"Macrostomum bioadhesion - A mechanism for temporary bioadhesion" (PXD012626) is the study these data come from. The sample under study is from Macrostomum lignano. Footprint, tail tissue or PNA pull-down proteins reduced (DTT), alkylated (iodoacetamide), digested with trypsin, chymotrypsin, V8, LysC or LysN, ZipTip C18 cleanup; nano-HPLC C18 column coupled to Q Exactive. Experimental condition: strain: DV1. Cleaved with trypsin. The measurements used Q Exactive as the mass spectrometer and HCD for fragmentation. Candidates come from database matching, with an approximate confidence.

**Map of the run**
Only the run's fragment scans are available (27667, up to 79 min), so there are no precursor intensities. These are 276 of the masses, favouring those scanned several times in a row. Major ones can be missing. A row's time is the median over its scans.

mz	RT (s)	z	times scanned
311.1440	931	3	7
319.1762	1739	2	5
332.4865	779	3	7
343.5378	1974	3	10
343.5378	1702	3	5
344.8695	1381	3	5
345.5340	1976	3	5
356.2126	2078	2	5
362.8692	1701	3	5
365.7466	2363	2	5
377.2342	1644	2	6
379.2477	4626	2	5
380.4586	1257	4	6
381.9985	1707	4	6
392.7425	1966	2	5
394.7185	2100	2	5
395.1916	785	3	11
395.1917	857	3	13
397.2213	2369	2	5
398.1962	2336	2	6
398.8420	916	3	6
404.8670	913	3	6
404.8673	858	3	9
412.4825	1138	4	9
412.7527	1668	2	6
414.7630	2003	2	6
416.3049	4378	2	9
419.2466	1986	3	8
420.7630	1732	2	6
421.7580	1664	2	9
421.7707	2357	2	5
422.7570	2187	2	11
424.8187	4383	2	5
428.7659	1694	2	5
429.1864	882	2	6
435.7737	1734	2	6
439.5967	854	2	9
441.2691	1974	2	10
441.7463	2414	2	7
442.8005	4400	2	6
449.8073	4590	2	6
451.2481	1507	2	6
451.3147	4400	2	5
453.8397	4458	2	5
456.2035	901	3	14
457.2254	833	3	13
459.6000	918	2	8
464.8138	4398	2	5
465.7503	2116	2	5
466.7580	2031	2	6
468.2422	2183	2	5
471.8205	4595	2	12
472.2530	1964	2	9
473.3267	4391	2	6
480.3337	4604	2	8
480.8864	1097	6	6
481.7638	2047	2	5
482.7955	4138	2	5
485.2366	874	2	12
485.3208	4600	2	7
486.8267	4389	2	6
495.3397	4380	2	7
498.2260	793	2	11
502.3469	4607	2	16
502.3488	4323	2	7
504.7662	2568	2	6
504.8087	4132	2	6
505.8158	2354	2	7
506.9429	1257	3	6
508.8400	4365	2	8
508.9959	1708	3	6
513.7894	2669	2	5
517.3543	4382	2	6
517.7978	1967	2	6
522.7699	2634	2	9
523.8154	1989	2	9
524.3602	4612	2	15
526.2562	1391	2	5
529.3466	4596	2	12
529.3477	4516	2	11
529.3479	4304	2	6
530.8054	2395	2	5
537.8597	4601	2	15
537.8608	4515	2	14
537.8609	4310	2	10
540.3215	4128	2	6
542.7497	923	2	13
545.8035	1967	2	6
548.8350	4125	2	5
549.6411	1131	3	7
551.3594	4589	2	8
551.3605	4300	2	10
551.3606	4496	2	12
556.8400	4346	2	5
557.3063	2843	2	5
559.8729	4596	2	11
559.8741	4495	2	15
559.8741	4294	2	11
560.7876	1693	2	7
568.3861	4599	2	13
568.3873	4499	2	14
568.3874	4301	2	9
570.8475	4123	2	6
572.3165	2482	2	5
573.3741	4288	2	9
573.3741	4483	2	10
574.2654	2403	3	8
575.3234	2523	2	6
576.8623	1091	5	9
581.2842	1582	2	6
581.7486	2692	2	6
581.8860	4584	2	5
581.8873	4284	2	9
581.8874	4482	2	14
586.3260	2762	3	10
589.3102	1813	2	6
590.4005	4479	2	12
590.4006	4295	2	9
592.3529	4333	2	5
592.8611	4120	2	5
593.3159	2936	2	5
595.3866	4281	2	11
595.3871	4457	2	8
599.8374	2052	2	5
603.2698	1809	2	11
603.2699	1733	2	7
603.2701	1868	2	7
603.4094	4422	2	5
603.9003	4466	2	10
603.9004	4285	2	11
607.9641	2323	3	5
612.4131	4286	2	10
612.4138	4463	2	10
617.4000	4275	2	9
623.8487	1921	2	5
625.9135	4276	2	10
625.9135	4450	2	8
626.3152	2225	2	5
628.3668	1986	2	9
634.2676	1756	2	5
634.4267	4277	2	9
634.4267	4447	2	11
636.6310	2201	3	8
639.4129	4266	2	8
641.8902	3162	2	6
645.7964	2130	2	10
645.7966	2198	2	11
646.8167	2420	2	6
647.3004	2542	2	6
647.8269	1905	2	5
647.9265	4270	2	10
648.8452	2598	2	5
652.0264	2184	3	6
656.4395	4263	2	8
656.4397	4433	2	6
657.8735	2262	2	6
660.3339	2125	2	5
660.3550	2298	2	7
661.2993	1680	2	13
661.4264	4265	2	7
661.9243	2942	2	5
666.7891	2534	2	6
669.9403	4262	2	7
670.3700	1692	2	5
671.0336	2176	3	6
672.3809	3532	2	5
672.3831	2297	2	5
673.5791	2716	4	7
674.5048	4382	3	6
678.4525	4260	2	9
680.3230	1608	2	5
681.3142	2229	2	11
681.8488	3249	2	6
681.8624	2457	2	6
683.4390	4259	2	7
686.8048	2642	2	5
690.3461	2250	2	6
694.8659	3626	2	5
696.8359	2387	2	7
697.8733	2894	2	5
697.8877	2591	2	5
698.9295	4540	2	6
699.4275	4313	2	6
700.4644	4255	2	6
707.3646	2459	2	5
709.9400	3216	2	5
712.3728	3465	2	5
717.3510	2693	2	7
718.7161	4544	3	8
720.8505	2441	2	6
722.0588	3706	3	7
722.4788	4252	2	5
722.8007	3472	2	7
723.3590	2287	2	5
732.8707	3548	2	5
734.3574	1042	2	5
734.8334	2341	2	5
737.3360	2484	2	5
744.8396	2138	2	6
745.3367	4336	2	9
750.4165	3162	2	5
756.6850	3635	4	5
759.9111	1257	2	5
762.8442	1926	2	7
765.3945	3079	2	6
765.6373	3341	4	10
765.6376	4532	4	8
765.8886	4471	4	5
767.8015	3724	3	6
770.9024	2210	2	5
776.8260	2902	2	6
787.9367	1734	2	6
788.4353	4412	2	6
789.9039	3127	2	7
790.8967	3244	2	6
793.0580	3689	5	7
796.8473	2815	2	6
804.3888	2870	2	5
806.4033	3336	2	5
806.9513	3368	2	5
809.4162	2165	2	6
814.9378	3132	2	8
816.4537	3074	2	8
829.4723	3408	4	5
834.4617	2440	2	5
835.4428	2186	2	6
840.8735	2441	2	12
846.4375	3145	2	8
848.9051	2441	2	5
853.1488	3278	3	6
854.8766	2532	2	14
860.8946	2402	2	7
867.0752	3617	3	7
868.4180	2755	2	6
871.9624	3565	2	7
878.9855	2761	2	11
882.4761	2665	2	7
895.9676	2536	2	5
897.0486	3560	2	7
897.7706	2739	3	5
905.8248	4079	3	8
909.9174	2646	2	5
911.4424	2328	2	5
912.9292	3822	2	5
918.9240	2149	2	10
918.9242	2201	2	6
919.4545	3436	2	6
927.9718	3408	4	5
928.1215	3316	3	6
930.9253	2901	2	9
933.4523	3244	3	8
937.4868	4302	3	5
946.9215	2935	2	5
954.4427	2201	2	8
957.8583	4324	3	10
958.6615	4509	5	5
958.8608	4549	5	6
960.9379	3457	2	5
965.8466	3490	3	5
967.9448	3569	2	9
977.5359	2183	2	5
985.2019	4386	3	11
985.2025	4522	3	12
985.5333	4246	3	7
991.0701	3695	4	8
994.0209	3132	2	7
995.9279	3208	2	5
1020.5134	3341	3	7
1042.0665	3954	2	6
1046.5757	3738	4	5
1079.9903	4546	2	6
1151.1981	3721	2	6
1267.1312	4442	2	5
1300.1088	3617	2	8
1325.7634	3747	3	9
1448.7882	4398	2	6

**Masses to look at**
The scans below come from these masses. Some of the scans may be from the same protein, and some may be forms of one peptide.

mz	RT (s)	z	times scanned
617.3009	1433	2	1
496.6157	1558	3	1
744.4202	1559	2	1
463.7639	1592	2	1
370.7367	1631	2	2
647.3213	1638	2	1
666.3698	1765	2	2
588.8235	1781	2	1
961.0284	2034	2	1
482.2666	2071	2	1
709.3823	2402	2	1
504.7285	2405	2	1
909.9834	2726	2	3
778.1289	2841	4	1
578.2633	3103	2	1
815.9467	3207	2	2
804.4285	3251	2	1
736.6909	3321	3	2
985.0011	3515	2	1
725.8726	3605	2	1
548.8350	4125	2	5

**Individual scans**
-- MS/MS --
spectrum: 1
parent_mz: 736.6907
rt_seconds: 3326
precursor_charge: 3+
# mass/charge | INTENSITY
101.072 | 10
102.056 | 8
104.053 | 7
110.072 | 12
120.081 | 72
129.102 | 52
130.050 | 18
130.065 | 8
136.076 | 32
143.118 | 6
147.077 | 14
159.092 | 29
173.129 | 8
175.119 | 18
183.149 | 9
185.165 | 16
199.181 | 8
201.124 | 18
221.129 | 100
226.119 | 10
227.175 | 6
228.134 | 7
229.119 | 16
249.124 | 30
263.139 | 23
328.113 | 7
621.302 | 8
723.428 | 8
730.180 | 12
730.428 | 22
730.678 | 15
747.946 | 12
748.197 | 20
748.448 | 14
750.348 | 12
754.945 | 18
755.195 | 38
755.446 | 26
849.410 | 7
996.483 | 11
Interpretation: TFVEESIYDKFVEMSVER (prob. 90%)
Fragment matches: immonium E 102.056; immonium M 104.053; immonium F 120.081; immonium Y 136.076; int(SI-CO) 173.129; y1 175.119; int(SI) 201.124; a2 221.129; int(VE) 229.119; b2 249.124; y5 621.302; y6 750.348; y7 849.410; y8 996.483

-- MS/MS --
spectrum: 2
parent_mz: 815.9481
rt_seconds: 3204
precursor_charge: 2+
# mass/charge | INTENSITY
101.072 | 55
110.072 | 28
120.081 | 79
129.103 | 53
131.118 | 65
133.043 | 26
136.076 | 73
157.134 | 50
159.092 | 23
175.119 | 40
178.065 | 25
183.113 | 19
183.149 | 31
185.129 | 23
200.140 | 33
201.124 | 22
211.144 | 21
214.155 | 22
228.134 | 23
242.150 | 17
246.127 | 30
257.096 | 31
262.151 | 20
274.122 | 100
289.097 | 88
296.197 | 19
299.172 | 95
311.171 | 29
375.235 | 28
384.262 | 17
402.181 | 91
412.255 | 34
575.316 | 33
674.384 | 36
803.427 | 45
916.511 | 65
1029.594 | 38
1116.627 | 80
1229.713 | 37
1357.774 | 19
Interpretation: IC[Carbamidomethyl]QLSLLEVAELSR (prob. 99%)
Fragment matches: immonium Q 101.072; immonium C(cam) 133.043; y1 175.119; a2 246.127; y2 262.151; b2 274.122; y3 375.235; b3 402.181; y5 575.316; y6 674.384; y7 803.427; y8 916.511; y9 1029.594; y10 1116.627; y11 1229.713; y12 1357.774

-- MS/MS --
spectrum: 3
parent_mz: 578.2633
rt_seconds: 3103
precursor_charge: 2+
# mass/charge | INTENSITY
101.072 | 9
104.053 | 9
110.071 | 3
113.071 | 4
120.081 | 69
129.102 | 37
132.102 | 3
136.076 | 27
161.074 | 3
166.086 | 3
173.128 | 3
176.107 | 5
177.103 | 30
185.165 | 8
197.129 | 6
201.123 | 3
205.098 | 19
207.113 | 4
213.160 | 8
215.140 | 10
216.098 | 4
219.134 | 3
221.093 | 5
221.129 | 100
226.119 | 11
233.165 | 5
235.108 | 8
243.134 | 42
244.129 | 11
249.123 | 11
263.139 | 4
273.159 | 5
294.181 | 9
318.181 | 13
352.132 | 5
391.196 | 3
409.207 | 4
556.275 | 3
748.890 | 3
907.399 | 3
Interpretation: TFYGMFDKF (prob. 75%); none of these (prob. 25%)
Fragment matches: immonium M 104.053; immonium F 120.081; immonium Y 136.076; y1 166.086; int(YG) 221.093; a2 221.129; int(DK) 244.129; b2 249.123; y2 294.181; int(YGM) 352.132; y3-H2O 391.196; y3 409.207; y4 556.275; y7 907.399

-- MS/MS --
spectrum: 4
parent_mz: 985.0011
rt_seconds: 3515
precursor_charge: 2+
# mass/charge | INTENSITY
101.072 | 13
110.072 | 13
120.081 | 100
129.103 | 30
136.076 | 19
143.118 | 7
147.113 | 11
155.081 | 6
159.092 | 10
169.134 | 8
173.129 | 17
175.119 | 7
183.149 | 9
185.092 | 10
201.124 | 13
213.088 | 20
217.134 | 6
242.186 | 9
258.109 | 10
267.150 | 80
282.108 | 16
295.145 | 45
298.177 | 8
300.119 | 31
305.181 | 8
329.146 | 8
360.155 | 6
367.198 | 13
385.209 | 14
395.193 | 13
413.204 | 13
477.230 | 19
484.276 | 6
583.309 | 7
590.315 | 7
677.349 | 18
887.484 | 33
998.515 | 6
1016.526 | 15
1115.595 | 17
Interpretation: FFFPDSIVEPISIGDSAK (prob. 99%)
Fragment matches: immonium F 120.081; y1-H2O 129.103; y1 147.113; int(PD-CO) 185.092; y2-NH3 201.124; int(PD) 213.088; a2 267.150; int(PDS-H2O) 282.108; b2 295.145; int(PIS) 298.177; int(PDS) 300.119; y3 305.181; int(FPD) 360.155; int(PDSI) 413.204; y5 477.230; int(PISIGD) 583.309; y6 590.315; y7 677.349; y9 887.484; y10-H2O 998.515; y10 1016.526; y11 1115.595

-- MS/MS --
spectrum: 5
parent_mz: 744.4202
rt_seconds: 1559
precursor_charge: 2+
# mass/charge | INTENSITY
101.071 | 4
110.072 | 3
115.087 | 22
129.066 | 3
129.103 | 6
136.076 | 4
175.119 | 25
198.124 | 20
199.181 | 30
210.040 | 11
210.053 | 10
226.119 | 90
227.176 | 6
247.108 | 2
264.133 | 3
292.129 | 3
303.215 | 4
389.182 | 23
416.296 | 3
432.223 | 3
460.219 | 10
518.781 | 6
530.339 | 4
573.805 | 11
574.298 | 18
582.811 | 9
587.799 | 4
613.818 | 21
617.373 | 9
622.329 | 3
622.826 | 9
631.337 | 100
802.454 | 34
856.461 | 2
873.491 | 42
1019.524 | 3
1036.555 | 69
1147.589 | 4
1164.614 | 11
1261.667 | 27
Interpretation: LIPQYAGQSNLKR (prob. 99%)
Fragment matches: immonium Q 101.071; int(AG) 129.066; immonium Y 136.076; y1 175.119; int(PQ-CO) 198.124; a2 199.181; int(PQ) 226.119; b2 227.176; int(QY-CO) 264.133; int(QY) 292.129; y2 303.215; int(PQY) 389.182; y3 416.296; int(PQYA) 460.219; y9++ 518.781; y4 530.339; y10-H2O++ 573.805; y10-NH3++ 574.298; y10++ 582.811; y5 617.373; y11-H2O++ 622.329; y11-NH3++ 622.826; y11++ 631.337; y7 802.454; y8-NH3 856.461; y8 873.491; y9-NH3 1019.524; y9 1036.555; y10-NH3 1147.589; y10 1164.614; y11 1261.667

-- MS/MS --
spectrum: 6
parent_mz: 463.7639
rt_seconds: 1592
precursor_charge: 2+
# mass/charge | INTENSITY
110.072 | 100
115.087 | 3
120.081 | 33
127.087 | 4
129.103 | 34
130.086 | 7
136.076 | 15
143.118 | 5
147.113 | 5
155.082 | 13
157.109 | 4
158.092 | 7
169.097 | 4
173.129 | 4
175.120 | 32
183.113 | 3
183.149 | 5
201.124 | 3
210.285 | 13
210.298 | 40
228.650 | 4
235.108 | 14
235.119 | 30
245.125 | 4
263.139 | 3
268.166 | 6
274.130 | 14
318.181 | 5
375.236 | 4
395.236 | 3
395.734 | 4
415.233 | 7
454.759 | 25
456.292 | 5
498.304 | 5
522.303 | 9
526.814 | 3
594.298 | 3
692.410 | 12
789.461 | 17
Interpretation: HPGIFISR (prob. 99%)
Fragment matches: immonium H 110.072; immonium F 120.081; int(PG-CO) 127.087; int(PG) 155.082; y1-H2O 157.109; y1-NH3 158.092; int(IS-CO) 173.129; y1 175.120; int(IS-H2O) 183.113; int(IS) 201.124; b2 235.119; y2-NH3 245.125; int(PGI) 268.166; b3-H2O 274.130; int(GIF) 318.181; y3 375.236; y7++ 395.236; int(PGIF) 415.233; parent-H2O++ 454.759; y4 522.303; y6 692.410; y7 789.461

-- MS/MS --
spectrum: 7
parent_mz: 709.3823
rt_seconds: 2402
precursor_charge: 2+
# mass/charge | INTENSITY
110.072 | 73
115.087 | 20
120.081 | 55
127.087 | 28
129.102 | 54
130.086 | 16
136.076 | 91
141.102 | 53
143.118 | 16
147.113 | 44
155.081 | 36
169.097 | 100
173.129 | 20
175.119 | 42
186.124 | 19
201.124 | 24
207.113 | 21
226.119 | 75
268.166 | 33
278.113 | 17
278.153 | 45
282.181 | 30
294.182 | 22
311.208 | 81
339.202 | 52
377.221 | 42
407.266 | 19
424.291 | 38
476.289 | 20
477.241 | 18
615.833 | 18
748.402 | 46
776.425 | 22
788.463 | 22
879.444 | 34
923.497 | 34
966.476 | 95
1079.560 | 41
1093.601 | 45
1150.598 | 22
Interpretation: LGPALSMGNTVVMK (prob. 99%)
Fragment matches: y1-H2O 129.102; y1-NH3 130.086; a2 143.118; y1 147.113; int(GPA) 226.119; b3 268.166; y2 278.153; int(PAL) 282.181; a4 311.208; b4 339.202; y3 377.221; y4 476.289; y7 748.402; y8 879.444; y9 966.476; y10 1079.560; y11 1150.598

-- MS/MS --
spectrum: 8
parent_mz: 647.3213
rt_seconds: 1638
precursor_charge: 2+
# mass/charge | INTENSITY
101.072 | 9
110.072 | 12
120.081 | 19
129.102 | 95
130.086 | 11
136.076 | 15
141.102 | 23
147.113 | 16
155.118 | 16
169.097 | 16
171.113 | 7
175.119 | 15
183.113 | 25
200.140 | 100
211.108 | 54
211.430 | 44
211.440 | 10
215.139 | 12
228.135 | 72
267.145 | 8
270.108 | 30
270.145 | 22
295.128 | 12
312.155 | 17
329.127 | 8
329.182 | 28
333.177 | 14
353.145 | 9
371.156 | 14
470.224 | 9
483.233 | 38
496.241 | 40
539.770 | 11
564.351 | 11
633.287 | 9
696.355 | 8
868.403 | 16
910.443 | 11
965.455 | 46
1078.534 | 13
Interpretation: NLTPGDTVYGEK (prob. 99%)
Fragment matches: y1-H2O 129.102; y1-NH3 130.086; immonium Y 136.076; y1 147.113; a2 200.140; b2-NH3 211.108; int(LT) 215.139; b2 228.135; int(PGD) 270.108; b3-NH3 312.155; b3 329.182; y3 333.177; int(TPGD) 371.156; int(PGDTV) 470.224; y9++ 483.233; y4 496.241; int(PGDTVY) 633.287; y6 696.355; y8 868.403; y9 965.455

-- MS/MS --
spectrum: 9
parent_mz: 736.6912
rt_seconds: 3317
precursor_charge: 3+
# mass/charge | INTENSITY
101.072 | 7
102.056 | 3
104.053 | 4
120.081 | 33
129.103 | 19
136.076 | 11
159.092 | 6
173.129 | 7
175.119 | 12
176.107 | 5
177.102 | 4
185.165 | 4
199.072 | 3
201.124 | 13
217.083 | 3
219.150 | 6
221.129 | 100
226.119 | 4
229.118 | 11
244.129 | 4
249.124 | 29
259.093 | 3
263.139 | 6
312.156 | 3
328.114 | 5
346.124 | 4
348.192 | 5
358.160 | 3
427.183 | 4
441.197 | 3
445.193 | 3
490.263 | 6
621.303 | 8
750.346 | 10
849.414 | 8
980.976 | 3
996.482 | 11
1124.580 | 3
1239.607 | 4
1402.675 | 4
The same precursor as scan 1 and at about the same time. Recurring here: scan 1's b2, y1, y5, y6, y7 and y8.
Interpretation: TFVEESIYDKFVEMSVER (prob. 99%)
Fragment matches: immonium E 102.056; immonium M 104.053; immonium F 120.081; immonium Y 136.076; int(SI-CO) 173.129; y1 175.119; int(ES-H2O) 199.072; int(SI) 201.124; int(ES) 217.083; a2 221.129; int(VE) 229.118; int(DK) 244.129; b2 249.124; int(EE) 259.093; int(EES-H2O) 328.114; int(EES) 346.124; b3 348.192; int(VEE) 358.160; int(VEES) 445.193; y4 490.263; y5 621.303; y6 750.346; y7 849.414; y8 996.482; y9 1124.580; y10 1239.607; y11 1402.675

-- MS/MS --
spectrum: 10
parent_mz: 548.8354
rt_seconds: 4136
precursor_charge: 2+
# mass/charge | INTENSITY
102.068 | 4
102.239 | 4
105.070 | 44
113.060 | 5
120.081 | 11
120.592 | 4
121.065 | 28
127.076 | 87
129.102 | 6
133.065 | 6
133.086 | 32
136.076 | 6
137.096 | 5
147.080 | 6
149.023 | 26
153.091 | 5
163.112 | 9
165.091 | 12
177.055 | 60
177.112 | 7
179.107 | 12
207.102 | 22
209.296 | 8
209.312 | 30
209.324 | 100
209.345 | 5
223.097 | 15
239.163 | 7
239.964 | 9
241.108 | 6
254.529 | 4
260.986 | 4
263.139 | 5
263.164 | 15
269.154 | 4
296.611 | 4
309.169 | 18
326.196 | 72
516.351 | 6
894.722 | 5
Interpretation: no peptide assigned

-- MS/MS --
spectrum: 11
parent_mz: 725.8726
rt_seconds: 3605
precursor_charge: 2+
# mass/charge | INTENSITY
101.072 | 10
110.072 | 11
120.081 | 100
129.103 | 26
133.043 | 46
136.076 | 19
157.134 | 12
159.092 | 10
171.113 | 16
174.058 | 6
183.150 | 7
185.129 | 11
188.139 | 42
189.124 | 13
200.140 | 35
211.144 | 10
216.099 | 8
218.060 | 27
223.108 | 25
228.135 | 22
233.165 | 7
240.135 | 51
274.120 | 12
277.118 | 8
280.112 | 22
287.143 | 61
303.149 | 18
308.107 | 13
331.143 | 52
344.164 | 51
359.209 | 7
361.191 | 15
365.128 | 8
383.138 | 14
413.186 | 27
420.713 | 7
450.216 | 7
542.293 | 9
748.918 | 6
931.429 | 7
Interpretation: NISQVTQC[Carbamidomethyl]LFALG (prob. 75%); none of these (prob. 25%)
Fragment matches: immonium Q 101.072; immonium F 120.081; immonium C(cam) 133.043; y2-H2O 171.113; y2 189.124; a2 200.140; b2 228.135; b5 542.293; b8 931.429

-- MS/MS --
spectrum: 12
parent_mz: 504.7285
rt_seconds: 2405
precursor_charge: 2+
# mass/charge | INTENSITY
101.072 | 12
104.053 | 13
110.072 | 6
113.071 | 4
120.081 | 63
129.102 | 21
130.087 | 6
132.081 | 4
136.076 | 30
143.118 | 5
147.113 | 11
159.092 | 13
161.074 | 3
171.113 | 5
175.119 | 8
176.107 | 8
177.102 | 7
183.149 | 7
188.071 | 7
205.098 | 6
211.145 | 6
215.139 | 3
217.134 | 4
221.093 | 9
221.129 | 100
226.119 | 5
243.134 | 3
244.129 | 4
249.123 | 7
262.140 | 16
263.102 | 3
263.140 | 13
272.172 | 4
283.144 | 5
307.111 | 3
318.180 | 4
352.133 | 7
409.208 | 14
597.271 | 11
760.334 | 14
Interpretation: TFYGMFDK (prob. 99%)
Fragment matches: immonium M 104.053; immonium F 120.081; y1-H2O 129.102; y1-NH3 130.087; immonium Y 136.076; y1 147.113; int(YG) 221.093; a2 221.129; y2-H2O 244.129; b2 249.123; y2 262.140; int(FD) 263.102; int(YGM) 352.133; y3 409.208; y5 597.271; y6 760.334

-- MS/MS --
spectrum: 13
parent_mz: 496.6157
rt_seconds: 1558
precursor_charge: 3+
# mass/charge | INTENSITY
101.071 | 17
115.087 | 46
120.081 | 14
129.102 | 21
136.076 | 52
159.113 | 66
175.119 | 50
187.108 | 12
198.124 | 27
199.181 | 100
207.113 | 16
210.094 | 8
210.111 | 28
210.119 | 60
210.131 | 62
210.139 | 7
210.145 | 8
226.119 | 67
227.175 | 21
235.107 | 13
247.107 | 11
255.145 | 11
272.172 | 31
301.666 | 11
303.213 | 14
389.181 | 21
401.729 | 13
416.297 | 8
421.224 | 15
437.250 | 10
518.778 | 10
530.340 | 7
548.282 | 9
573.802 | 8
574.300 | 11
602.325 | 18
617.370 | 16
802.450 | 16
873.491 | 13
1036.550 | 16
The same neutral mass as scan 5, in a different charge state and at about the same time. Recurring here: scan 5's y2, y3, y4, y5, y7, y8, y9 and y9++.
Interpretation: LIPQYAGQSNLKR (prob. 99%)
Fragment matches: immonium Q 101.071; immonium Y 136.076; y1 175.119; a2 199.181; b2 227.175; y2 303.213; int(PQY) 389.181; y7++ 401.729; y3 416.297; y11+++ 421.224; y8++ 437.250; y9++ 518.778; y4 530.340; y10-H2O++ 573.802; y10-NH3++ 574.300; y5 617.370; y7 802.450; y8 873.491; y9 1036.550

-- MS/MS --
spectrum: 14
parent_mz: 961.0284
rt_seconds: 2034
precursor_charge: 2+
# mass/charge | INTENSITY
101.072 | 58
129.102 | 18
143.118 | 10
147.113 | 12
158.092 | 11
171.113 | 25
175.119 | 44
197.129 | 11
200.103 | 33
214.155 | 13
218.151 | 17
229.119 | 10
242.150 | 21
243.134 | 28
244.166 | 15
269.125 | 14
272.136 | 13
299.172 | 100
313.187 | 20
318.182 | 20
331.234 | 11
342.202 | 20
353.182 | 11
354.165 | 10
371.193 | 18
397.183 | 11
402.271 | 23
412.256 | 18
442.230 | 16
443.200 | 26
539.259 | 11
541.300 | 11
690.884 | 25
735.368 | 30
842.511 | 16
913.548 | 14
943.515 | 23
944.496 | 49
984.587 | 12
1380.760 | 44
Interpretation: VAQLEPGNQAAAQQIALAK (prob. 99%)
Fragment matches: immonium Q 101.072; y1-H2O 129.102; a2 143.118; y1 147.113; b2 171.113; y2 218.151; int(PGN) 269.125; b3 299.172; int(AQL) 313.187; y3 331.234; int(QLE-H2O) 353.182; int(QLE) 371.193; int(PGNQ) 397.183; y4 402.271; b4 412.256; int(AQLE) 442.230; int(PGNQAA) 539.259; b5 541.300; y14++ 690.884; y8 842.511; y9 913.548; y10 984.587; y14 1380.760

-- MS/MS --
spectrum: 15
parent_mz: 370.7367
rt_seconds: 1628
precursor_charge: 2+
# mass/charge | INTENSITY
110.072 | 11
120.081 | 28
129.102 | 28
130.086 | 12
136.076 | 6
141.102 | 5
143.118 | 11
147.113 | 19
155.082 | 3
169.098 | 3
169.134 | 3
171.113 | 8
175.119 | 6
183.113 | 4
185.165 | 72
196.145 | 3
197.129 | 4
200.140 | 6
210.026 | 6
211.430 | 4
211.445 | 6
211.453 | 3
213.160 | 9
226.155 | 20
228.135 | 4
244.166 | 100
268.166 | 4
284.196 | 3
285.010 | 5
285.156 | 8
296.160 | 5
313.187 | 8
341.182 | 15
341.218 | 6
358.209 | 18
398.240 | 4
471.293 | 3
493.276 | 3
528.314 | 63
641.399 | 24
Interpretation: VLQGVPK (prob. 90%)
Fragment matches: y1-H2O 129.102; y1-NH3 130.086; y1 147.113; int(VP-CO) 169.134; a2 185.165; int(VP) 197.129; b2 213.160; y2-H2O 226.155; y2 244.166; int(QGV) 285.156; b3 341.218; b4 398.240; y5 528.314; y6 641.399

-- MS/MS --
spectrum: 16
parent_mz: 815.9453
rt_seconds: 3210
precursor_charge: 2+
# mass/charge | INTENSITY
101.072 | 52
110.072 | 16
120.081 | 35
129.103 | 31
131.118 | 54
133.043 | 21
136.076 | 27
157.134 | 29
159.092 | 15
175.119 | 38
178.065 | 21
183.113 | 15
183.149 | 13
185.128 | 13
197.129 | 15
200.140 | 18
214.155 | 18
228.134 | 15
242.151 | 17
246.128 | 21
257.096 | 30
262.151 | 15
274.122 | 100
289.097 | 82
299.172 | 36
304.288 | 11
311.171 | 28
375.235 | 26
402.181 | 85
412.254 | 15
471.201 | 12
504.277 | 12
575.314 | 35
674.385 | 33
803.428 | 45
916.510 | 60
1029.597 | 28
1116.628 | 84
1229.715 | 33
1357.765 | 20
The same precursor as scan 2 and at about the same time. Recurring here: that scan's y5, y6, y7, y8, y9, y10, y11 and y12.
Interpretation: IC[Carbamidomethyl]QLSLLEVAELSR (prob. 99%)
Fragment matches: immonium Q 101.072; immonium C(cam) 133.043; y1 175.119; int(QL-CO) 214.155; int(QL) 242.151; a2 246.128; y2 262.151; b2 274.122; int(C[Carbamidomethyl]Q) 289.097; y3 375.235; b3 402.181; y4 504.277; y5 575.314; y6 674.385; y7 803.428; y8 916.510; y9 1029.597; y10 1116.628; y11 1229.715; y12 1357.765

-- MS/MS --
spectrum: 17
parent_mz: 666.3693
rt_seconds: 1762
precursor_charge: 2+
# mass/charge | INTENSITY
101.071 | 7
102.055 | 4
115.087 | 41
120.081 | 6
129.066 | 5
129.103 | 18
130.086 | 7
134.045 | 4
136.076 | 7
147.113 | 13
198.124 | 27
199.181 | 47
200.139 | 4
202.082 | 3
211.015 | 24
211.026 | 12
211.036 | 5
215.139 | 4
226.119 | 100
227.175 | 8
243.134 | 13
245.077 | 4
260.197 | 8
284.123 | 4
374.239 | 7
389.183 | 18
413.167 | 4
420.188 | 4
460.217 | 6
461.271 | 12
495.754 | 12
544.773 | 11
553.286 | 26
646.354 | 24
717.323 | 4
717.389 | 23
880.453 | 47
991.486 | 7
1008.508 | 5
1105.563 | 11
Relative to scan 13, this peptide measures about 156.10 Da lighter. The peaks in common include scan 13's b2. Moved by the same mass: that scan's y2 to 147.113 (y1 here), y3 to 260.197 (y2 here), y4 to 374.239 (y3 here), y5 to 461.271 (y4 here), y7 to 646.354 (y6 here).
Interpretation: LIPQYAGQSNLK (prob. 99%)
Fragment matches: immonium Q 101.071; int(AG) 129.066; y1-H2O 129.103; y1-NH3 130.086; immonium Y 136.076; y1 147.113; int(PQ-CO) 198.124; a2 199.181; int(SN) 202.082; int(PQ) 226.119; b2 227.175; y2 260.197; y3 374.239; int(PQY) 389.183; int(QYAG) 420.188; int(PQYA) 460.217; y4 461.271; y9-H2O++ 495.754; y10-NH3++ 544.773; y10++ 553.286; y6 646.354; y7 717.389; y8 880.453; y9-NH3 991.486; y9 1008.508; y10 1105.563

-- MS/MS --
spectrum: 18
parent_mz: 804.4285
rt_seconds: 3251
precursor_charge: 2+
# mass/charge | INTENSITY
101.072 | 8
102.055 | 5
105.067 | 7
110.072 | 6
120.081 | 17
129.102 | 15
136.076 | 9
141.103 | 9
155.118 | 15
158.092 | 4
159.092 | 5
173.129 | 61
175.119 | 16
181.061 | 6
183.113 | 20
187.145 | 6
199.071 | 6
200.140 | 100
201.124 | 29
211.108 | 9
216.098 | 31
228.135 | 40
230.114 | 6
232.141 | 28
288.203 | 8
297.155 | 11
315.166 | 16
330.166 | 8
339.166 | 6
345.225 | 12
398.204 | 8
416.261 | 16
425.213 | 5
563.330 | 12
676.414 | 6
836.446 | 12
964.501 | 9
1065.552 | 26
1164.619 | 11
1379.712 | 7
Interpretation: NISQVTQC[Carbamidomethyl]LFALGR as its M+1 isotope (prob. 90%)
Fragment matches: immonium Q 101.072; immonium F 120.081; y1-NH3 158.092; int(IS-CO) 173.129; y1 175.119; int(IS-H2O) 183.113; a2 200.140; int(IS) 201.124; b2-NH3 211.108; int(SQ) 216.098; b2 228.135; int(TQ) 230.114; y2 232.141; b3-H2O 297.155; b3 315.166; y3 345.225; y4 416.261; b4-H2O 425.213; y5 563.330; y6 676.414; y7 836.446; y8 964.501; y9 1065.552; y10 1164.619; y12 1379.712

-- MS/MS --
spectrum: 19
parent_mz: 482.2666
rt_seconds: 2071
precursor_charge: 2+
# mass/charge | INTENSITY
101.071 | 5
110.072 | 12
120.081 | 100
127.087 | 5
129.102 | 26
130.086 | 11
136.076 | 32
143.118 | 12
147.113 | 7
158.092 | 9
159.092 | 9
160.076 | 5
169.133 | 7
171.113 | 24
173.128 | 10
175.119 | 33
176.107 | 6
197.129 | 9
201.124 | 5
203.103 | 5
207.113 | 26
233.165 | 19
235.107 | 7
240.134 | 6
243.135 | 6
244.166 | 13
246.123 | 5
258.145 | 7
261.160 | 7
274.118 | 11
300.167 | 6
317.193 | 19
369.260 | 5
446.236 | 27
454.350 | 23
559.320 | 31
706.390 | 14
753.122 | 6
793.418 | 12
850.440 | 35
Interpretation: IGSFLEAAR (prob. 99%)
Fragment matches: immonium F 120.081; a2 143.118; y1-NH3 158.092; b2 171.113; y1 175.119; int(SF-CO) 207.113; int(FL-CO) 233.165; int(SF) 235.107; b3-H2O 240.134; int(LE) 243.135; b3 258.145; int(FL) 261.160; y3-NH3 300.167; y3 317.193; y4 446.236; y5 559.320; y6 706.390; y7 793.418; y8 850.440

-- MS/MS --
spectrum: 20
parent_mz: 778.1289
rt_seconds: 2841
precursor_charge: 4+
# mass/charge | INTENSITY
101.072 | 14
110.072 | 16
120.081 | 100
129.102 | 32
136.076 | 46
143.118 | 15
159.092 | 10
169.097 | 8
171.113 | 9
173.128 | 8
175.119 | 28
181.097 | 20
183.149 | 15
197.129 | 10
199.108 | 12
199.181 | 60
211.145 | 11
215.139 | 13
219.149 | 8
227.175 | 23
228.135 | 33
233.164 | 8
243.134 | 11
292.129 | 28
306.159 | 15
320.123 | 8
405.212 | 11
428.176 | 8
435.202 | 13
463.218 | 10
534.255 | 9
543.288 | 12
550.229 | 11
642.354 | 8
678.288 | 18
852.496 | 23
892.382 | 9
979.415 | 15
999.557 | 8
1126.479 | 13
Interpretation: LLTGGAQHGDKGYFVQPTIFSDVQDEMR (prob. 90%)
Fragment matches: immonium Q 101.072; immonium H 110.072; immonium F 120.081; immonium Y 136.076; int(PT-CO) 171.113; y1 175.119; int(PT-H2O) 181.097; int(LT-H2O) 197.129; int(PT) 199.108; a2 199.181; int(LT) 215.139; b2 227.175; int(VQ) 228.135; y2 306.159; y3 435.202; int(IFSD) 463.218; y4 550.229; y5 678.288; y7 892.382; y8 979.415; y9 1126.479

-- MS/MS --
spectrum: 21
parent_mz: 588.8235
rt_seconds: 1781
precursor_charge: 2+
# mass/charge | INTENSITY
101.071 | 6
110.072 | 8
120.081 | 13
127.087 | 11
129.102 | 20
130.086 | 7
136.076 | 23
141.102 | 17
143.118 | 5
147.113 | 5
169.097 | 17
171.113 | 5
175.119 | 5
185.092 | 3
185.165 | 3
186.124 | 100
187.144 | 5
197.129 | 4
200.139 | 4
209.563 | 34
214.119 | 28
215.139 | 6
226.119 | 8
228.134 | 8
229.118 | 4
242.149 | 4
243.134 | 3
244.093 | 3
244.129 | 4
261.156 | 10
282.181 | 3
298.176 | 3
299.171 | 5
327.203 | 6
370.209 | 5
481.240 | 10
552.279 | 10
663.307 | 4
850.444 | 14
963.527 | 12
Interpretation: NVIGLQAGYNK (prob. 99%)
Fragment matches: immonium Q 101.071; y1-H2O 129.102; y1-NH3 130.086; immonium Y 136.076; int(IG-CO) 143.118; y1 147.113; int(IG) 171.113; a2 186.124; b2 214.119; int(LQ) 242.149; y2-NH3 244.129; y2 261.156; int(GLQ) 299.171; b3 327.203; int(GLQA) 370.209; y4 481.240; y5 552.279; y6-NH3 663.307; y8 850.444; y9 963.527

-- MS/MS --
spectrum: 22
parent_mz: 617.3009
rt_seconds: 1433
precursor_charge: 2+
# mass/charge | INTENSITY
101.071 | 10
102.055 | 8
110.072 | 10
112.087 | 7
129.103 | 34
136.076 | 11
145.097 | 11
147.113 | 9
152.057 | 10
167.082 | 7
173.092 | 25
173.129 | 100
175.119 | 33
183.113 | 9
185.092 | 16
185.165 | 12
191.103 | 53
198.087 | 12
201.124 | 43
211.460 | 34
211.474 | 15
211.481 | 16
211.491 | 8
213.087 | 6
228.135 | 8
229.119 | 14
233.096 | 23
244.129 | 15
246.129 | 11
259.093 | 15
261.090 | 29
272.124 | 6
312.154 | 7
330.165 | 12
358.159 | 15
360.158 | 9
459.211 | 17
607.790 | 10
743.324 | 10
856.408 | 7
Interpretation: TVEEVQAGSAATA (prob. 90%)
Fragment matches: immonium Q 101.071; immonium E 102.055; y2-H2O 173.092; a2 173.129; b2-H2O 183.113; y2 191.103; b2 201.124; y3-H2O 244.129; b3-H2O 312.154; b3 330.165; int(VEE) 358.159; b4 459.211

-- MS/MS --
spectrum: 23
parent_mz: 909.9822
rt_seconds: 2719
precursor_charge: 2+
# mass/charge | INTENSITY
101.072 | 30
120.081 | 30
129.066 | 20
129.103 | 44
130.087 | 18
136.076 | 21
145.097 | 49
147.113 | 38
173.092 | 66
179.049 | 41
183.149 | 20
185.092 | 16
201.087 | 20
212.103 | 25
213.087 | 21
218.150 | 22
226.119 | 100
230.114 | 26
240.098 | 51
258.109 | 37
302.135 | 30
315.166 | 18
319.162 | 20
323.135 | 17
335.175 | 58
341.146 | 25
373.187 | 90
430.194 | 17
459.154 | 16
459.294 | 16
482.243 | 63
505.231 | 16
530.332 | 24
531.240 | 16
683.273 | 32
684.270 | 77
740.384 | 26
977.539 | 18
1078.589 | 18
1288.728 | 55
Interpretation: TAEQTPLTGNYLAQLAK (prob. 99%)
Fragment matches: immonium Q 101.072; y1-H2O 129.103; y1-NH3 130.087; immonium Y 136.076; a2 145.097; y1 147.113; b2 173.092; y2 218.150; b3 302.135; b4 430.194; y4 459.294; y5 530.332; b5 531.240; y9 977.539; y10 1078.589; y12 1288.728

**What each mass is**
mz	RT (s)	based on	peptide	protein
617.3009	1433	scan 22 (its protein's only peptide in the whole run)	TVEEVQAGSAATA	Uncharacterized protein (A0A267E1M5) (rests on one peptide)
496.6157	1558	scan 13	LIPQYAGQSNLKR	aldehyde dehydrogenase (NAD(+)) (A0A1I8IYE2)
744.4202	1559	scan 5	LIPQYAGQSNLKR	aldehyde dehydrogenase (NAD(+)) (A0A1I8IYE2)
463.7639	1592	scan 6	HPGIFISR	rRNA 2'-O-methyltransferase fibrillarin (A0A267FMC5)
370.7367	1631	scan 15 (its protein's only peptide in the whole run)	VLQGVPK	G_PROTEIN_RECEP_F2_4 domain-containing protein (A0A1I8HWS4) (rests on one peptide)
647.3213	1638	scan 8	NLTPGDTVYGEK	rRNA 2'-O-methyltransferase fibrillarin (A0A267FMC5)
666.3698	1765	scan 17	LIPQYAGQSNLK	aldehyde dehydrogenase (NAD(+)) (A0A1I8IYE2)
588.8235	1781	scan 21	NVIGLQAGYNK	Uncharacterized protein (A0A267FNM3)
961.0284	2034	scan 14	VAQLEPGNQAAAQQIALAK	peptidylprolyl isomerase (A0A267GFL2)
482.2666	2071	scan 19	IGSFLEAAR	Uncharacterized protein (A0A267FNM3)
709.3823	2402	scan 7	LGPALSMGNTVVMK	aldehyde dehydrogenase (NAD(+)) (A0A1I8IYE2)
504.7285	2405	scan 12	TFYGMFDK	peptidylprolyl isomerase (A0A267GFL2)
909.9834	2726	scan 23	TAEQTPLTGNYLAQLAK	aldehyde dehydrogenase (NAD(+)) (A0A1I8IYE2)
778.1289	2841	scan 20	LLTGGAQHGDKGYFVQPTIFSDVQDEMR	aldehyde dehydrogenase (NAD(+)) (A0A1I8IYE2)
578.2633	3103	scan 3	TFYGMFDKF (uncertain)	peptidylprolyl isomerase (A0A267GFL2), if the peptide is right
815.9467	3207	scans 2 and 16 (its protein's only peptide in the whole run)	IC[Carbamidomethyl]QLSLLEVAELSR	Large ribosomal subunit protein bL12 C-terminal domain-containing protein (A0A267FXZ2) (rests on one peptide)
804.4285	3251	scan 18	NISQVTQC[Carbamidomethyl]LFALGR as its M+1 isotope	Uncharacterized protein (A0A267FNM3)
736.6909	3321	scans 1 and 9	TFVEESIYDKFVEMSVER	aldehyde dehydrogenase (NAD(+)) (A0A1I8IYE2)
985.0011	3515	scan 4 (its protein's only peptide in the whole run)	FFFPDSIVEPISIGDSAK	Uncharacterized protein (A0A267FGB9) (rests on one peptide)
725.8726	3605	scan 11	NISQVTQC[Carbamidomethyl]LFALG (uncertain)	Uncharacterized protein (A0A267FNM3), if the peptide is right
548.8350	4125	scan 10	likely an ethoxylated polymer, in a series 44.026 Da apart in neutral mass	-

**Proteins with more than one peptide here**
- Scans 1, 5, 7, 9, 13, 17, 20 and 23: 6 peptides of aldehyde dehydrogenase (NAD(+)) (A0A1I8IYE2). These scans cover residues 717-747, 790-802, 846-863 and 905-932 of its 1157 residues.
- Scans 6 and 8: 2 peptides of rRNA 2'-O-methyltransferase fibrillarin (BOX15_Mlig001519g3, A0A267FMC5). These scans cover residues 93-100 and 110-121 of its 321 residues.
- Scans 12 and 14: 2 peptides of peptidylprolyl isomerase (BOX15_Mlig019217g1, A0A267GFL2). These scans cover residues 392-410 and 423-430 of its 465 residues. Scan 3 may belong here too.
- Scans 18, 19 and 21: 3 peptides of Uncharacterized protein (BOX15_Mlig031098g2, A0A267FNM3). These scans cover residues 87-95, 115-128 and 163-173 of its 190 residues. Scan 11 may belong here too.